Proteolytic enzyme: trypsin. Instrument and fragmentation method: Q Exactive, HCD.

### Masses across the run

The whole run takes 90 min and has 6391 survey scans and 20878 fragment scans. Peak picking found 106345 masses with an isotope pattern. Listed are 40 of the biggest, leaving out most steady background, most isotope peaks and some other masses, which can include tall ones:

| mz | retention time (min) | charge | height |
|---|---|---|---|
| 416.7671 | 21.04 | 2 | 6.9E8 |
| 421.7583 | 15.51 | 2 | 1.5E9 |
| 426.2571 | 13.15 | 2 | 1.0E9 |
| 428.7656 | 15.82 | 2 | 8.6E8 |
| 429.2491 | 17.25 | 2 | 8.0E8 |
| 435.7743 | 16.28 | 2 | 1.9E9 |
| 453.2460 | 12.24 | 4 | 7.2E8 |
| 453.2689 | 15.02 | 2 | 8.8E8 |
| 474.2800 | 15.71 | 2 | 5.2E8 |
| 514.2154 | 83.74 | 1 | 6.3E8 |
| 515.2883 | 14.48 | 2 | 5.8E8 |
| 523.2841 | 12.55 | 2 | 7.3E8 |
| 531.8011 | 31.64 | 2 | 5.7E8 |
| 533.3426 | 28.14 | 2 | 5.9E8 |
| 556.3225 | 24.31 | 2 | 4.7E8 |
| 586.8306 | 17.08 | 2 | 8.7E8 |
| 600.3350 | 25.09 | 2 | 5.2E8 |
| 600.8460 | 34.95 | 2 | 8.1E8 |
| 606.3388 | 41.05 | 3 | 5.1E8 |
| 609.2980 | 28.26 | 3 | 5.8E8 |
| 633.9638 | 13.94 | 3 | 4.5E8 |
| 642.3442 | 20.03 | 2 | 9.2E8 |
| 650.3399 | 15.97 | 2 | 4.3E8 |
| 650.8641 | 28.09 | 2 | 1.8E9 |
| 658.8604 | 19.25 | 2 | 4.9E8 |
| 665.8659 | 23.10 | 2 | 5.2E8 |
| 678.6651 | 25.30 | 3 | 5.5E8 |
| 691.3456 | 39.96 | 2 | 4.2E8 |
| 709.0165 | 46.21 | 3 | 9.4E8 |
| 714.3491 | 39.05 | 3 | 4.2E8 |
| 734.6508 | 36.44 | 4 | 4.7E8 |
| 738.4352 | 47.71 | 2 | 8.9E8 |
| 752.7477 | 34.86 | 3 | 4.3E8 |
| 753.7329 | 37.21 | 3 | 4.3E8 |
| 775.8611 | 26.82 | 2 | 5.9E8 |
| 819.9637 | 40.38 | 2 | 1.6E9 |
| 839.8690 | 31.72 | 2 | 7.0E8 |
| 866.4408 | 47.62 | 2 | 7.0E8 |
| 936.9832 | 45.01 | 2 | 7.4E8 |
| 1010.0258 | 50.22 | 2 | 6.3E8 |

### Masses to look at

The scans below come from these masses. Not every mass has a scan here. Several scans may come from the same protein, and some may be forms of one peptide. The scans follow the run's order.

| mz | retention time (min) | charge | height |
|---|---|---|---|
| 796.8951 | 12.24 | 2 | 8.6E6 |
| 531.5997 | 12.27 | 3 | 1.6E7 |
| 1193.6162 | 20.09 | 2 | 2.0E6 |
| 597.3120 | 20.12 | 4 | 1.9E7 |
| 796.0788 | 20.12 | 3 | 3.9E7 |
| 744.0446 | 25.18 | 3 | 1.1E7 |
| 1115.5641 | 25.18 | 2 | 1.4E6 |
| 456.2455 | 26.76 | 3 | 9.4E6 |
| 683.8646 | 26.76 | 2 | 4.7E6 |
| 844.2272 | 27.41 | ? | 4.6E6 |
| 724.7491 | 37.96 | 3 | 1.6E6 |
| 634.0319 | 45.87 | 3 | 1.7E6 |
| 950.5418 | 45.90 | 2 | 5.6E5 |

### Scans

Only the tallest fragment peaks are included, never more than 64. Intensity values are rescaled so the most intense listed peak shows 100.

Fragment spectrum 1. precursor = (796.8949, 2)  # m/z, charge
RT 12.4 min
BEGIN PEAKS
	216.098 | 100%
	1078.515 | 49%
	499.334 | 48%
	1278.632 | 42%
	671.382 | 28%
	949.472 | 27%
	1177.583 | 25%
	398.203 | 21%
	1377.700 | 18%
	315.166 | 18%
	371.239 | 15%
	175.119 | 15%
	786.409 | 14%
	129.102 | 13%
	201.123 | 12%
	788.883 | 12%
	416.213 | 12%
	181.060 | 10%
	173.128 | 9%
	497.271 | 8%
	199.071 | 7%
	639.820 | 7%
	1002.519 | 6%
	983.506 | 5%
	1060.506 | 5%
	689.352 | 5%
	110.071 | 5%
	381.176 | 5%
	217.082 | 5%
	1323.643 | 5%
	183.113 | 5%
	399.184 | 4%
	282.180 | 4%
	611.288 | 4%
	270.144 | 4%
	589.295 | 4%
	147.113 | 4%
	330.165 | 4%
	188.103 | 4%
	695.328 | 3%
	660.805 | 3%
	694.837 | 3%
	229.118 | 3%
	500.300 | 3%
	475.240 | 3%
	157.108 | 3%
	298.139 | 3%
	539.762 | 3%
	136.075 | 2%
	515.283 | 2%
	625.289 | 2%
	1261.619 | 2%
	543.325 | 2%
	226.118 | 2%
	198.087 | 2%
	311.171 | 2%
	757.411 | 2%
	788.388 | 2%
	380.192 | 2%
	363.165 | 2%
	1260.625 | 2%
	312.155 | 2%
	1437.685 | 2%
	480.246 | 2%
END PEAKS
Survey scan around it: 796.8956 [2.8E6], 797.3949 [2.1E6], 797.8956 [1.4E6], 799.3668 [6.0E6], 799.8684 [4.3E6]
Fragment assignments: y1 at 175.119 | y3 at 371.239 | y4 at 499.334 | y6 at 671.382 | y7 at 786.409 | y8 at 949.472 | y8++ at 475.240 | y9 at 1078.515 | y9++ at 539.762 | y10 at 1177.583 | y10++ at 589.295 | y11 at 1278.632 | y11++ at 639.820 | y12 at 1377.700 | y12++ at 689.352 | b2 at 216.098 | b3 at 315.166 | b4 at 416.213 | b5 at 515.283 | y1-H2O at 157.108 | y9-H2O at 1060.506 | y11-H2O at 1260.625 | b2-H2O at 198.087 | b2-NH3 at 199.071 | b3-NH3 at 298.139 | b4-H2O at 398.203 | b4-NH3 at 399.184 | b5-H2O at 497.271 | a2 at 188.103 | parent-NH3++ at 788.388 | int VT-CO at 173.128 | int VT-H2O at 183.113 | int VT at 201.123 | int VE at 229.118 | int TVE-H2O at 312.155 | int TVE at 330.165 | imm Y at 136.075 | y11-H2O isotope at 1261.619
Interpretation: SQVTVEYDGDKPVR, probability 0.90
Protein: S-adenosylmethionine synthase (metK, A3DHM4, Acetivibrio thermocellus)

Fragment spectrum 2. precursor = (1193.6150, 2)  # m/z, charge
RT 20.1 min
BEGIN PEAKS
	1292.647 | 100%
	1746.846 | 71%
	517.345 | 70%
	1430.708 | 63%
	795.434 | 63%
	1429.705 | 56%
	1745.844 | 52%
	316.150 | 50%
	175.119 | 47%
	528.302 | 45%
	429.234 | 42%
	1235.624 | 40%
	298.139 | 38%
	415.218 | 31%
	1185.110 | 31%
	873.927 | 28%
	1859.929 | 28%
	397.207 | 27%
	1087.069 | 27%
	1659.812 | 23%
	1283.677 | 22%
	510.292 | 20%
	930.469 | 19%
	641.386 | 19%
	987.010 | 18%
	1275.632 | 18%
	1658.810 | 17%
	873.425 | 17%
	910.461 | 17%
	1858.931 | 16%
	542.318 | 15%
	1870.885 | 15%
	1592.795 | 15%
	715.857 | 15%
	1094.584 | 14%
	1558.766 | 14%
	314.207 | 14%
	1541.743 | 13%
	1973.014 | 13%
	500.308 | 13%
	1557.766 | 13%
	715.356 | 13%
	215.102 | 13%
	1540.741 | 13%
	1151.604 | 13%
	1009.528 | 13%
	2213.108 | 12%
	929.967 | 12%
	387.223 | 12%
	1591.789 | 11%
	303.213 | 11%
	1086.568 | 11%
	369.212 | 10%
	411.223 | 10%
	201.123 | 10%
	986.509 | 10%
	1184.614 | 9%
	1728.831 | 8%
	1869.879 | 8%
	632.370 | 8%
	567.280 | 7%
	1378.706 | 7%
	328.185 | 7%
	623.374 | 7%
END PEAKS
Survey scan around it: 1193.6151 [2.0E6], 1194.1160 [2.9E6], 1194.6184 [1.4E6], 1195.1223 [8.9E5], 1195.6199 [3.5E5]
Fragment assignments: y1 at 175.119 | y2 at 303.213 | y4 at 517.345 | y5 at 632.370 | y6 at 795.434 | y7 at 910.461 | y8 at 1009.528 | y10 at 1235.624 | y11 at 1292.647 | y12 at 1429.705 | y12++ at 715.356 | y13 at 1557.766 | y14 at 1658.810 | y15 at 1745.844 | y15++ at 873.425 | y16 at 1858.931 | y16++ at 929.967 | y17++ at 986.509 | y19++ at 1086.568 | b2 at 215.102 | b3 at 316.150 | b4 at 415.218 | b5 at 528.302 | b6 at 641.386 | b10 at 1094.584 | b11 at 1151.604 | b15 at 1591.789 | b17 at 1869.879 | y13-NH3 at 1540.741 | y15-NH3 at 1728.831 | b3-H2O at 298.139 | b4-H2O at 397.207 | b5-H2O at 510.292 | b6-H2O at 623.374 | a4 at 387.223 | a5 at 500.308 | parent-H2O++ at 1184.614 | parent-NH3++ at 1185.110 | int TV at 201.123 | int TVL at 314.207 | int DTVL at 429.234 | y12++ isotope at 715.857 | y15++ isotope at 873.927 | y16++ isotope at 930.469 | y17++ isotope at 987.010 | y19++ isotope at 1087.069 | y12 isotope at 1430.708 | y13-NH3 isotope at 1541.743 | y13 isotope at 1558.766 | b15 isotope at 1592.795 | y14 isotope at 1659.812 | y15 isotope at 1746.846 | y16 isotope at 1859.929 | b17 isotope at 1870.885
Interpretation: VDTVLISTQHGPEVDYDTIKR, probability 0.99
Protein: S-adenosylmethionine synthase (metK, A3DHM4, Acetivibrio thermocellus)

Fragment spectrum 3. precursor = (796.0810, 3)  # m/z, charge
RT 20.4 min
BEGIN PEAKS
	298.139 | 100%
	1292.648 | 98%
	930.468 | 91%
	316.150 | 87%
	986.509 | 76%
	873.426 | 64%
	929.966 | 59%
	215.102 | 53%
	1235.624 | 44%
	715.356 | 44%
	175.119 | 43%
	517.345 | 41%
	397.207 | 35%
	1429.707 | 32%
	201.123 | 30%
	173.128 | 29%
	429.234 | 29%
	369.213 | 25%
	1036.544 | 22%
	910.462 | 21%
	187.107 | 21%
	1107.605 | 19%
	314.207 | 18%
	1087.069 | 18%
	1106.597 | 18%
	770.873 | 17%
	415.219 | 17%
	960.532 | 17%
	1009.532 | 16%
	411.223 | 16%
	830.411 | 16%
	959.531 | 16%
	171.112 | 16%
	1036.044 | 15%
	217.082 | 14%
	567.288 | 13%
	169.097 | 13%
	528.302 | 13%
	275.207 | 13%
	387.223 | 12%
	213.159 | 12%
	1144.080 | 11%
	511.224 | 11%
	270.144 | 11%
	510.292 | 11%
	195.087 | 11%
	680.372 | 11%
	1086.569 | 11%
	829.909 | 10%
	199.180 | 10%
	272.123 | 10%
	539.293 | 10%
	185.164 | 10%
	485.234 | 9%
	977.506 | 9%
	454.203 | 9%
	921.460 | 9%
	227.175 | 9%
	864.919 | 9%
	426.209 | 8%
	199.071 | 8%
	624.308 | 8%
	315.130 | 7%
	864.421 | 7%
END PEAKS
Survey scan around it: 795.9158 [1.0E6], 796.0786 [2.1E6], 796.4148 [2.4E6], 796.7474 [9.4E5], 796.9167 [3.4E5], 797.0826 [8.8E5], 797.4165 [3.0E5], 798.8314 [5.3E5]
Same neutral mass as scan 2, in a different charge state and at about the same time. Recurring here: scan 2's y10, y11, y12, y12++, y15++, y16++, y17++ and y19++.
Fragment assignments: y1 at 175.119 | y4 at 517.345 | y7 at 910.462 | y8 at 1009.532 | y10 at 1235.624 | y11 at 1292.648 | y12 at 1429.707 | y12++ at 715.356 | y14++ at 829.909 | y15++ at 873.426 | y16++ at 929.966 | y17++ at 986.509 | y18++ at 1036.044 | y19++ at 1086.569 | y20++ at 1144.080 | b2 at 215.102 | b3 at 316.150 | b4 at 415.219 | b5 at 528.302 | y13-NH3++ at 770.873 | y15-H2O++ at 864.421 | y15-NH3++ at 864.919 | y16-NH3++ at 921.460 | y17-H2O++ at 977.506 | b3-H2O at 298.139 | b4-H2O at 397.207 | b5-H2O at 510.292 | a2 at 187.107 | a4 at 387.223 | int TV-CO at 173.128 | int VL-CO at 185.164 | int HG at 195.087 | int DT-H2O at 199.071 | int LI-CO at 199.180 | int TV at 201.123 | int VL at 213.159 | int DT at 217.082 | int LI at 227.175 | int TVL at 314.207 | int DTVL at 429.234 | int STQH at 454.203 | y14++ isotope at 830.411 | y16++ isotope at 930.468 | y18++ isotope at 1036.544 | y19++ isotope at 1087.069
Interpretation: VDTVLISTQHGPEVDYDTIKR, probability 0.99
Protein: S-adenosylmethionine synthase (metK, A3DHM4, Acetivibrio thermocellus)

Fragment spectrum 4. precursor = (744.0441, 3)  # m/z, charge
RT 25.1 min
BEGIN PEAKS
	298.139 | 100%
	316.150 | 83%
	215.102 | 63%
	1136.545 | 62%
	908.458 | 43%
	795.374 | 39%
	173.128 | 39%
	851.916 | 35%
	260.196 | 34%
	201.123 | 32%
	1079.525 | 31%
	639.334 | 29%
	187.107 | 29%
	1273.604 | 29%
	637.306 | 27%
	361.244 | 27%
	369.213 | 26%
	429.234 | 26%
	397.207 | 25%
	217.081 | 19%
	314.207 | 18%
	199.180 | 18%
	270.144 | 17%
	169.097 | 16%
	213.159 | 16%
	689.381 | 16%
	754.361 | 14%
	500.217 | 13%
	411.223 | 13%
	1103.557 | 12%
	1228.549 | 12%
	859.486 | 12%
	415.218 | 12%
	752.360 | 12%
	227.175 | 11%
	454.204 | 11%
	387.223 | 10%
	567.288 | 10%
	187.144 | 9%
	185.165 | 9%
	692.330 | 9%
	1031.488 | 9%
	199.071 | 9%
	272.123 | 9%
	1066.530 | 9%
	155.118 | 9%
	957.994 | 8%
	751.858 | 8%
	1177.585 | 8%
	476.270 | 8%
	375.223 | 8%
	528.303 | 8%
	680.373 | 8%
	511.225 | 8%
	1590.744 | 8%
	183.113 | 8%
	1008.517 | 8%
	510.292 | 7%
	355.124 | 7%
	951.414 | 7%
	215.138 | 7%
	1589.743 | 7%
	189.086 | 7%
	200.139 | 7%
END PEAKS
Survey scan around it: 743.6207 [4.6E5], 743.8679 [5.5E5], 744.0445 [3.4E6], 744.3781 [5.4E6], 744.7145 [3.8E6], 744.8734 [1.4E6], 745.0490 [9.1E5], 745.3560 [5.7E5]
Relative to scan 2, the neutral mass is about 156.10 Da lighter. Recurring here: that scan's b2, b3, b4 and b5. Shifted by that mass: that scan's y4 to 361.244 (y3 here), y5 to 476.270 (y4 here), y6 to 639.334 (y5 here), y7 to 754.361 (y6 here), y10 to 1079.525 (y9 here).
Fragment assignments: y2 at 260.196 | y3 at 361.244 | y4 at 476.270 | y5 at 639.334 | y6 at 754.361 | y9 at 1079.525 | y10 at 1136.545 | y11 at 1273.604 | y11++ at 637.306 | y13++ at 751.858 | y14 at 1589.743 | y14++ at 795.374 | y15++ at 851.916 | y16++ at 908.458 | y17++ at 957.994 | y18++ at 1008.517 | b2 at 215.102 | b3 at 316.150 | b4 at 415.218 | b5 at 528.303 | y12-H2O++ at 692.330 | b3-H2O at 298.139 | b4-H2O at 397.207 | b5-H2O at 510.292 | a2 at 187.107 | a4 at 387.223 | int TV-CO at 173.128 | int TV-H2O at 183.113 | int VL-CO at 185.165 | int TI-CO at 187.144 | int ST at 189.086 | int DT-H2O at 199.071 | int LI-CO at 199.180 | int TV at 201.123 | int VL at 213.159 | int TI at 215.138 | int DT at 217.081 | int LI at 227.175 | int TVL at 314.207 | int DTVL at 429.234 | int STQH at 454.204 | y13++ isotope at 752.360 | y14 isotope at 1590.744
Interpretation: VDTVLISTQHGPEVDYDTIK, probability 0.99
Protein: S-adenosylmethionine synthase (metK, A3DHM4, Acetivibrio thermocellus)

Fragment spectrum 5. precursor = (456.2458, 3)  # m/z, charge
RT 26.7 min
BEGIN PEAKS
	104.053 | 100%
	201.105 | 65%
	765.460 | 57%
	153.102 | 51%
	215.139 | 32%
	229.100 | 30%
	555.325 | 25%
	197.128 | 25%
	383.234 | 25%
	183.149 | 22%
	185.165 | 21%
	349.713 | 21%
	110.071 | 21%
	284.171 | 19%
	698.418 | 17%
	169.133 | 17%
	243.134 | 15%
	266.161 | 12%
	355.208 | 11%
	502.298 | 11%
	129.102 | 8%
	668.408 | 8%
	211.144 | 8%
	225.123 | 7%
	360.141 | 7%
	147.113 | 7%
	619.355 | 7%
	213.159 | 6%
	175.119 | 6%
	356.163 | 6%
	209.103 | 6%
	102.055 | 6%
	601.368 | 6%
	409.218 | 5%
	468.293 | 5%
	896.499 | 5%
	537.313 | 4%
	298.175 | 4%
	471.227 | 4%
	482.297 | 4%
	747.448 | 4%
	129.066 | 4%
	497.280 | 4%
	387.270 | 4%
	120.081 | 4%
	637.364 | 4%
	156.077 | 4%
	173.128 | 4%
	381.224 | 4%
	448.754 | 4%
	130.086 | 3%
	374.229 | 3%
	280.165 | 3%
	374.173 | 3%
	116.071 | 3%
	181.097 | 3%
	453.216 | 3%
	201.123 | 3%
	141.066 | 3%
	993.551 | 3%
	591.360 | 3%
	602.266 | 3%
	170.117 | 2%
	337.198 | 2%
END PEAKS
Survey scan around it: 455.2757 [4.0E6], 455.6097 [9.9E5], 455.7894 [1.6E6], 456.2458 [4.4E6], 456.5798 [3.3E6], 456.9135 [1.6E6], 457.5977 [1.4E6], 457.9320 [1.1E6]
Fragment assignments: y1 at 147.113 | y2 at 284.171 | y3 at 355.208 | y4 at 468.293 | y5 at 555.325 | y6 at 668.408 | y7 at 765.460 | y7++ at 383.234 | y8 at 896.499 | y8++ at 448.754 | y9 at 993.551 | y9++ at 497.280 | b2 at 243.134 | b3 at 374.173 | b4 at 471.227 | b5 at 602.266 | y1-H2O at 129.102 | y1-NH3 at 130.086 | y2-H2O at 266.161 | y3-H2O at 337.198 | y5-H2O at 537.313 | y7-H2O at 747.448 | y7-H2O++ at 374.229 | b2-H2O at 225.123 | b3-H2O at 356.163 | b4-H2O at 453.216 | a1 at 102.055 | a2 at 215.139 | int IS-CO at 173.128 | int PI-CO at 183.149 | int MP-CO at 201.105 | int IS at 201.123 | int AH at 209.103 | int PI at 211.144 | int MP at 229.100 | int PIS-H2O at 280.165 | int PIS at 298.175 | int MPM at 360.141 | int SLAH at 409.218 | int PISLA at 482.297 | int PISLAH at 619.355 | imm M at 104.053 | imm H at 110.071
Interpretation: ELMPMPISLAHK, probability 0.99
Protein: S-adenosylmethionine synthase (metK, A3DHM4, Acetivibrio thermocellus)

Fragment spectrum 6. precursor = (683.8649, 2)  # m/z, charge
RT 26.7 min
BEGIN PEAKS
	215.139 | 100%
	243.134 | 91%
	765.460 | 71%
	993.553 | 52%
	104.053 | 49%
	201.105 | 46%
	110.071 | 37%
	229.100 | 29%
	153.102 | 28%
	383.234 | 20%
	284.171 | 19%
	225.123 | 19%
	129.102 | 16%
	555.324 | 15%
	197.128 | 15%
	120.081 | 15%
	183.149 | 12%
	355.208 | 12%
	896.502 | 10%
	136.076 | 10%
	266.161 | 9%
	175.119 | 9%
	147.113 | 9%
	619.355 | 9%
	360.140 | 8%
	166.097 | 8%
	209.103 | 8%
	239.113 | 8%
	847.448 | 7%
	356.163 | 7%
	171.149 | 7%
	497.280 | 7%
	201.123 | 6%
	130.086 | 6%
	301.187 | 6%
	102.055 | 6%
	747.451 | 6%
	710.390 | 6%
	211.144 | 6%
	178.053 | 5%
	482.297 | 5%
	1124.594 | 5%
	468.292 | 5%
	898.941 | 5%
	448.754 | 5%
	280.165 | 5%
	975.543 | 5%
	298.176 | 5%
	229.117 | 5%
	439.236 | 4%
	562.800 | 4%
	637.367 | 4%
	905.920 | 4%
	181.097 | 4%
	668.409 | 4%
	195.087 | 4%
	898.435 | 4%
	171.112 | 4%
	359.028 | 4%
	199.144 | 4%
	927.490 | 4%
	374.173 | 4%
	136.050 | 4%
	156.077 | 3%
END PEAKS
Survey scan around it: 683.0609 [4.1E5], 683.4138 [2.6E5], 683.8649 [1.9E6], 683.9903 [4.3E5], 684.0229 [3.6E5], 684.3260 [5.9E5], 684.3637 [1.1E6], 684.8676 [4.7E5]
The same neutral mass as scan 5, in a different charge state and at about the same time. Recurring here: scan 5's y5, y6, y7, y7++, y8, y8++, y9 and y9++.
Fragment assignments: y1 at 147.113 | y2 at 284.171 | y3 at 355.208 | y4 at 468.292 | y5 at 555.324 | y6 at 668.409 | y7 at 765.460 | y7++ at 383.234 | y8 at 896.502 | y8++ at 448.754 | y9 at 993.553 | y9++ at 497.280 | y10 at 1124.594 | y10++ at 562.800 | b2 at 243.134 | b3 at 374.173 | y1-H2O at 129.102 | y1-NH3 at 130.086 | y2-H2O at 266.161 | y7-H2O at 747.451 | y9-H2O at 975.543 | b2-H2O at 225.123 | b3-H2O at 356.163 | a1 at 102.055 | a2 at 215.139 | int PI-CO at 183.149 | int MP-CO at 201.105 | int IS at 201.123 | int AH at 209.103 | int PI at 211.144 | int MP at 229.100 | int PIS-H2O at 280.165 | int PIS at 298.176 | int MPM at 360.140 | int PMPI at 439.236 | int PISLA at 482.297 | int PISLAH at 619.355 | imm M at 104.053 | imm H at 110.071
Interpretation: ELMPMPISLAHK, probability 0.99
Protein: S-adenosylmethionine synthase (metK, A3DHM4, Acetivibrio thermocellus)

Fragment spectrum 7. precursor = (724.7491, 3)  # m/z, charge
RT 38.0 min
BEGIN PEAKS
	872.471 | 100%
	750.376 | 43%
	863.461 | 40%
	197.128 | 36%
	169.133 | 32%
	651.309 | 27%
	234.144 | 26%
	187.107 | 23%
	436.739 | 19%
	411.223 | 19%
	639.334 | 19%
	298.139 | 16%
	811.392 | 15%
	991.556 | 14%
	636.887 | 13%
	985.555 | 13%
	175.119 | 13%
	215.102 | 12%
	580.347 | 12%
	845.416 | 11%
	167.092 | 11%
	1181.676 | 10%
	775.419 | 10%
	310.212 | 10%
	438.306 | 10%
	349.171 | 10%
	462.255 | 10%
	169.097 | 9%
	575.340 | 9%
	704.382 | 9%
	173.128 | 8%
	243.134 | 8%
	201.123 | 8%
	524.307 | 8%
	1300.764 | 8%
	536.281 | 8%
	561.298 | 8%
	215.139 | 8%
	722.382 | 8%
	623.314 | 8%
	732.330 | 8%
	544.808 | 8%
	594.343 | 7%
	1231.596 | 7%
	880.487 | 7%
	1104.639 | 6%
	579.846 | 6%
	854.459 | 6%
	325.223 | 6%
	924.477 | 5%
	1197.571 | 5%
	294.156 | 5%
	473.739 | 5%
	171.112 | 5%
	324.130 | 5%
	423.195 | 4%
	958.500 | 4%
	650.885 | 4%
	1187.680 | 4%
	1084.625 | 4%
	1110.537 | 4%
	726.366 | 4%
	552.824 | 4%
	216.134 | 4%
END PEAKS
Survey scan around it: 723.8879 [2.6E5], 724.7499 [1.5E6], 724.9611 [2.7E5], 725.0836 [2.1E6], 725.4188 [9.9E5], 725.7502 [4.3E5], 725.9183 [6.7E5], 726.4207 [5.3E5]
Fragment assignments: y2 at 234.144 | y3 at 349.171 | y4 at 462.255 | y5 at 575.340 | y6 at 704.382 | y7 at 775.419 | y8 at 872.471 | y8++ at 436.739 | y9 at 985.555 | y10 at 1084.625 | y11 at 1181.676 | b2 at 215.102 | b5 at 651.309 | b6 at 750.376 | b7 at 863.461 | b8 at 991.556 | b9++ at 544.808 | b10 at 1187.680 | b10++ at 594.343 | b11 at 1300.764 | b11++ at 650.885 | y2-H2O at 216.134 | y8-H2O at 854.459 | a2 at 187.107 | a5 at 623.314 | a6 at 722.382 | int PA at 169.097 | int PV-CO at 169.133 | int PV at 197.128 | int IE-CO at 215.139 | int IE at 243.134 | int H[Carbamidomethyl]V at 294.156 | int PAE at 298.139 | int PVI at 310.212 | int EH[Carbamidomethyl] at 324.130 | int KPV at 325.223 | int IPAE at 411.223 | int EH[Carbamidomethyl]V at 423.195 | int VIKP at 438.306 | int PAELL at 524.307 | int VIEH[Carbamidomethyl] at 536.281 | int PAELLD at 639.334
Interpretation: DVIEH[Carbamidomethyl]VIKPVIPAELLDSK, probability 0.70
Protein: S-adenosylmethionine synthase (metK, A3DHM4, Acetivibrio thermocellus), if the peptide is right

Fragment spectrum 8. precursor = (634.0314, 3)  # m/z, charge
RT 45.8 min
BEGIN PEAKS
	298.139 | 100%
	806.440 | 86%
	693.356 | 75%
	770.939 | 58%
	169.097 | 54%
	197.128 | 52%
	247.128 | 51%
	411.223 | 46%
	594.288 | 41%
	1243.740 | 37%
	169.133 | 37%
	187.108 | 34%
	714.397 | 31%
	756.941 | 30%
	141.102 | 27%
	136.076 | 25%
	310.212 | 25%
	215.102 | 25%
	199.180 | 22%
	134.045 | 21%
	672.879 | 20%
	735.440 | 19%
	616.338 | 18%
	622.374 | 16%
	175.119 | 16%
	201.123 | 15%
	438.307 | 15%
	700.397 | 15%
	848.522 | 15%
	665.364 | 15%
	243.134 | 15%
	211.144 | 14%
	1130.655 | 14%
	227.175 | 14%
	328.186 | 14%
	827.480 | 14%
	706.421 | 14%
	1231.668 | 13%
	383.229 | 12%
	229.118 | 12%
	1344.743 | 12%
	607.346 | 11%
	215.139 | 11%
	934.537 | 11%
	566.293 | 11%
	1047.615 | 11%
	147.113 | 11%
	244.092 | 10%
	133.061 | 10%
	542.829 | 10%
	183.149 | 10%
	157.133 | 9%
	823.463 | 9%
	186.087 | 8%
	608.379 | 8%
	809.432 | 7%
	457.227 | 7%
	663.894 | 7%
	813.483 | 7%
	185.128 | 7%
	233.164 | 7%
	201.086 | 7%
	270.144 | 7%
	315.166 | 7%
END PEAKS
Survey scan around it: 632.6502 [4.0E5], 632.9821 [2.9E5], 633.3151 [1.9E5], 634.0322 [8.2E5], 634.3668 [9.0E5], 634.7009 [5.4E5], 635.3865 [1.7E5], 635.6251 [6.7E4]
Fragment assignments: y1 at 134.045 | y2 at 247.128 | b2 at 215.102 | b3 at 328.186 | b4 at 457.227 | b5 at 594.288 | b6 at 693.356 | b7 at 806.440 | b8 at 934.537 | b10 at 1130.655 | b11 at 1243.740 | b11++ at 622.374 | b13++ at 706.421 | b14++ at 770.939 | b15++ at 827.480 | y2-H2O at 229.118 | a2 at 187.108 | a5 at 566.293 | a6 at 665.364 | int PAE at 298.139 | int PVI at 310.212 | int IPAE at 411.223 | int VIKP at 438.307 | int PVIPAE at 607.346
Interpretation: DVIEHVIKPVIPAELLD, probability 0.99
Protein: S-adenosylmethionine synthase (metK, A3DHM4, Acetivibrio thermocellus)

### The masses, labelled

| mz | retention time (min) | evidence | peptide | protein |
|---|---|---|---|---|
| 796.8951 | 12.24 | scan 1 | SQVTVEYDGDKPVR | metK |
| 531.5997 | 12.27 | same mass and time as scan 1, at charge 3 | SQVTVEYDGDKPVR | metK |
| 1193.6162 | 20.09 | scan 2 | VDTVLISTQHGPEVDYDTIKR | metK |
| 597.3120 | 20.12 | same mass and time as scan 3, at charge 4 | VDTVLISTQHGPEVDYDTIKR | metK |
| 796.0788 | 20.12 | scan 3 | VDTVLISTQHGPEVDYDTIKR | metK |
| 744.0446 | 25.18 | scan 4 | VDTVLISTQHGPEVDYDTIK | metK |
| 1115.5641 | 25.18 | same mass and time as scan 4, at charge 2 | VDTVLISTQHGPEVDYDTIK | metK |
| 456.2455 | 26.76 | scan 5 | ELMPMPISLAHK | metK |
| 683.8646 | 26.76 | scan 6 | ELMPMPISLAHK | metK |
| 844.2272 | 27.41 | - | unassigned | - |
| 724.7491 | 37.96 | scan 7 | DVIEH[Carbamidomethyl]VIKPVIPAELLDSK (uncertain) | metK, if the peptide is right |
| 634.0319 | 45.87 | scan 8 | DVIEHVIKPVIPAELLD | metK |
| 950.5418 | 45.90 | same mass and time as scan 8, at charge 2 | DVIEHVIKPVIPAELLD | metK |

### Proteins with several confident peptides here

- Scans 1, 2, 3, 4, 5, 6 and 8: 5 peptides of S-adenosylmethionine synthase (metK, A3DHM4, Acetivibrio thermocellus). These scans cover residues 144-155 and 178-229 of its 397 residues. Scan 7 may belong here too.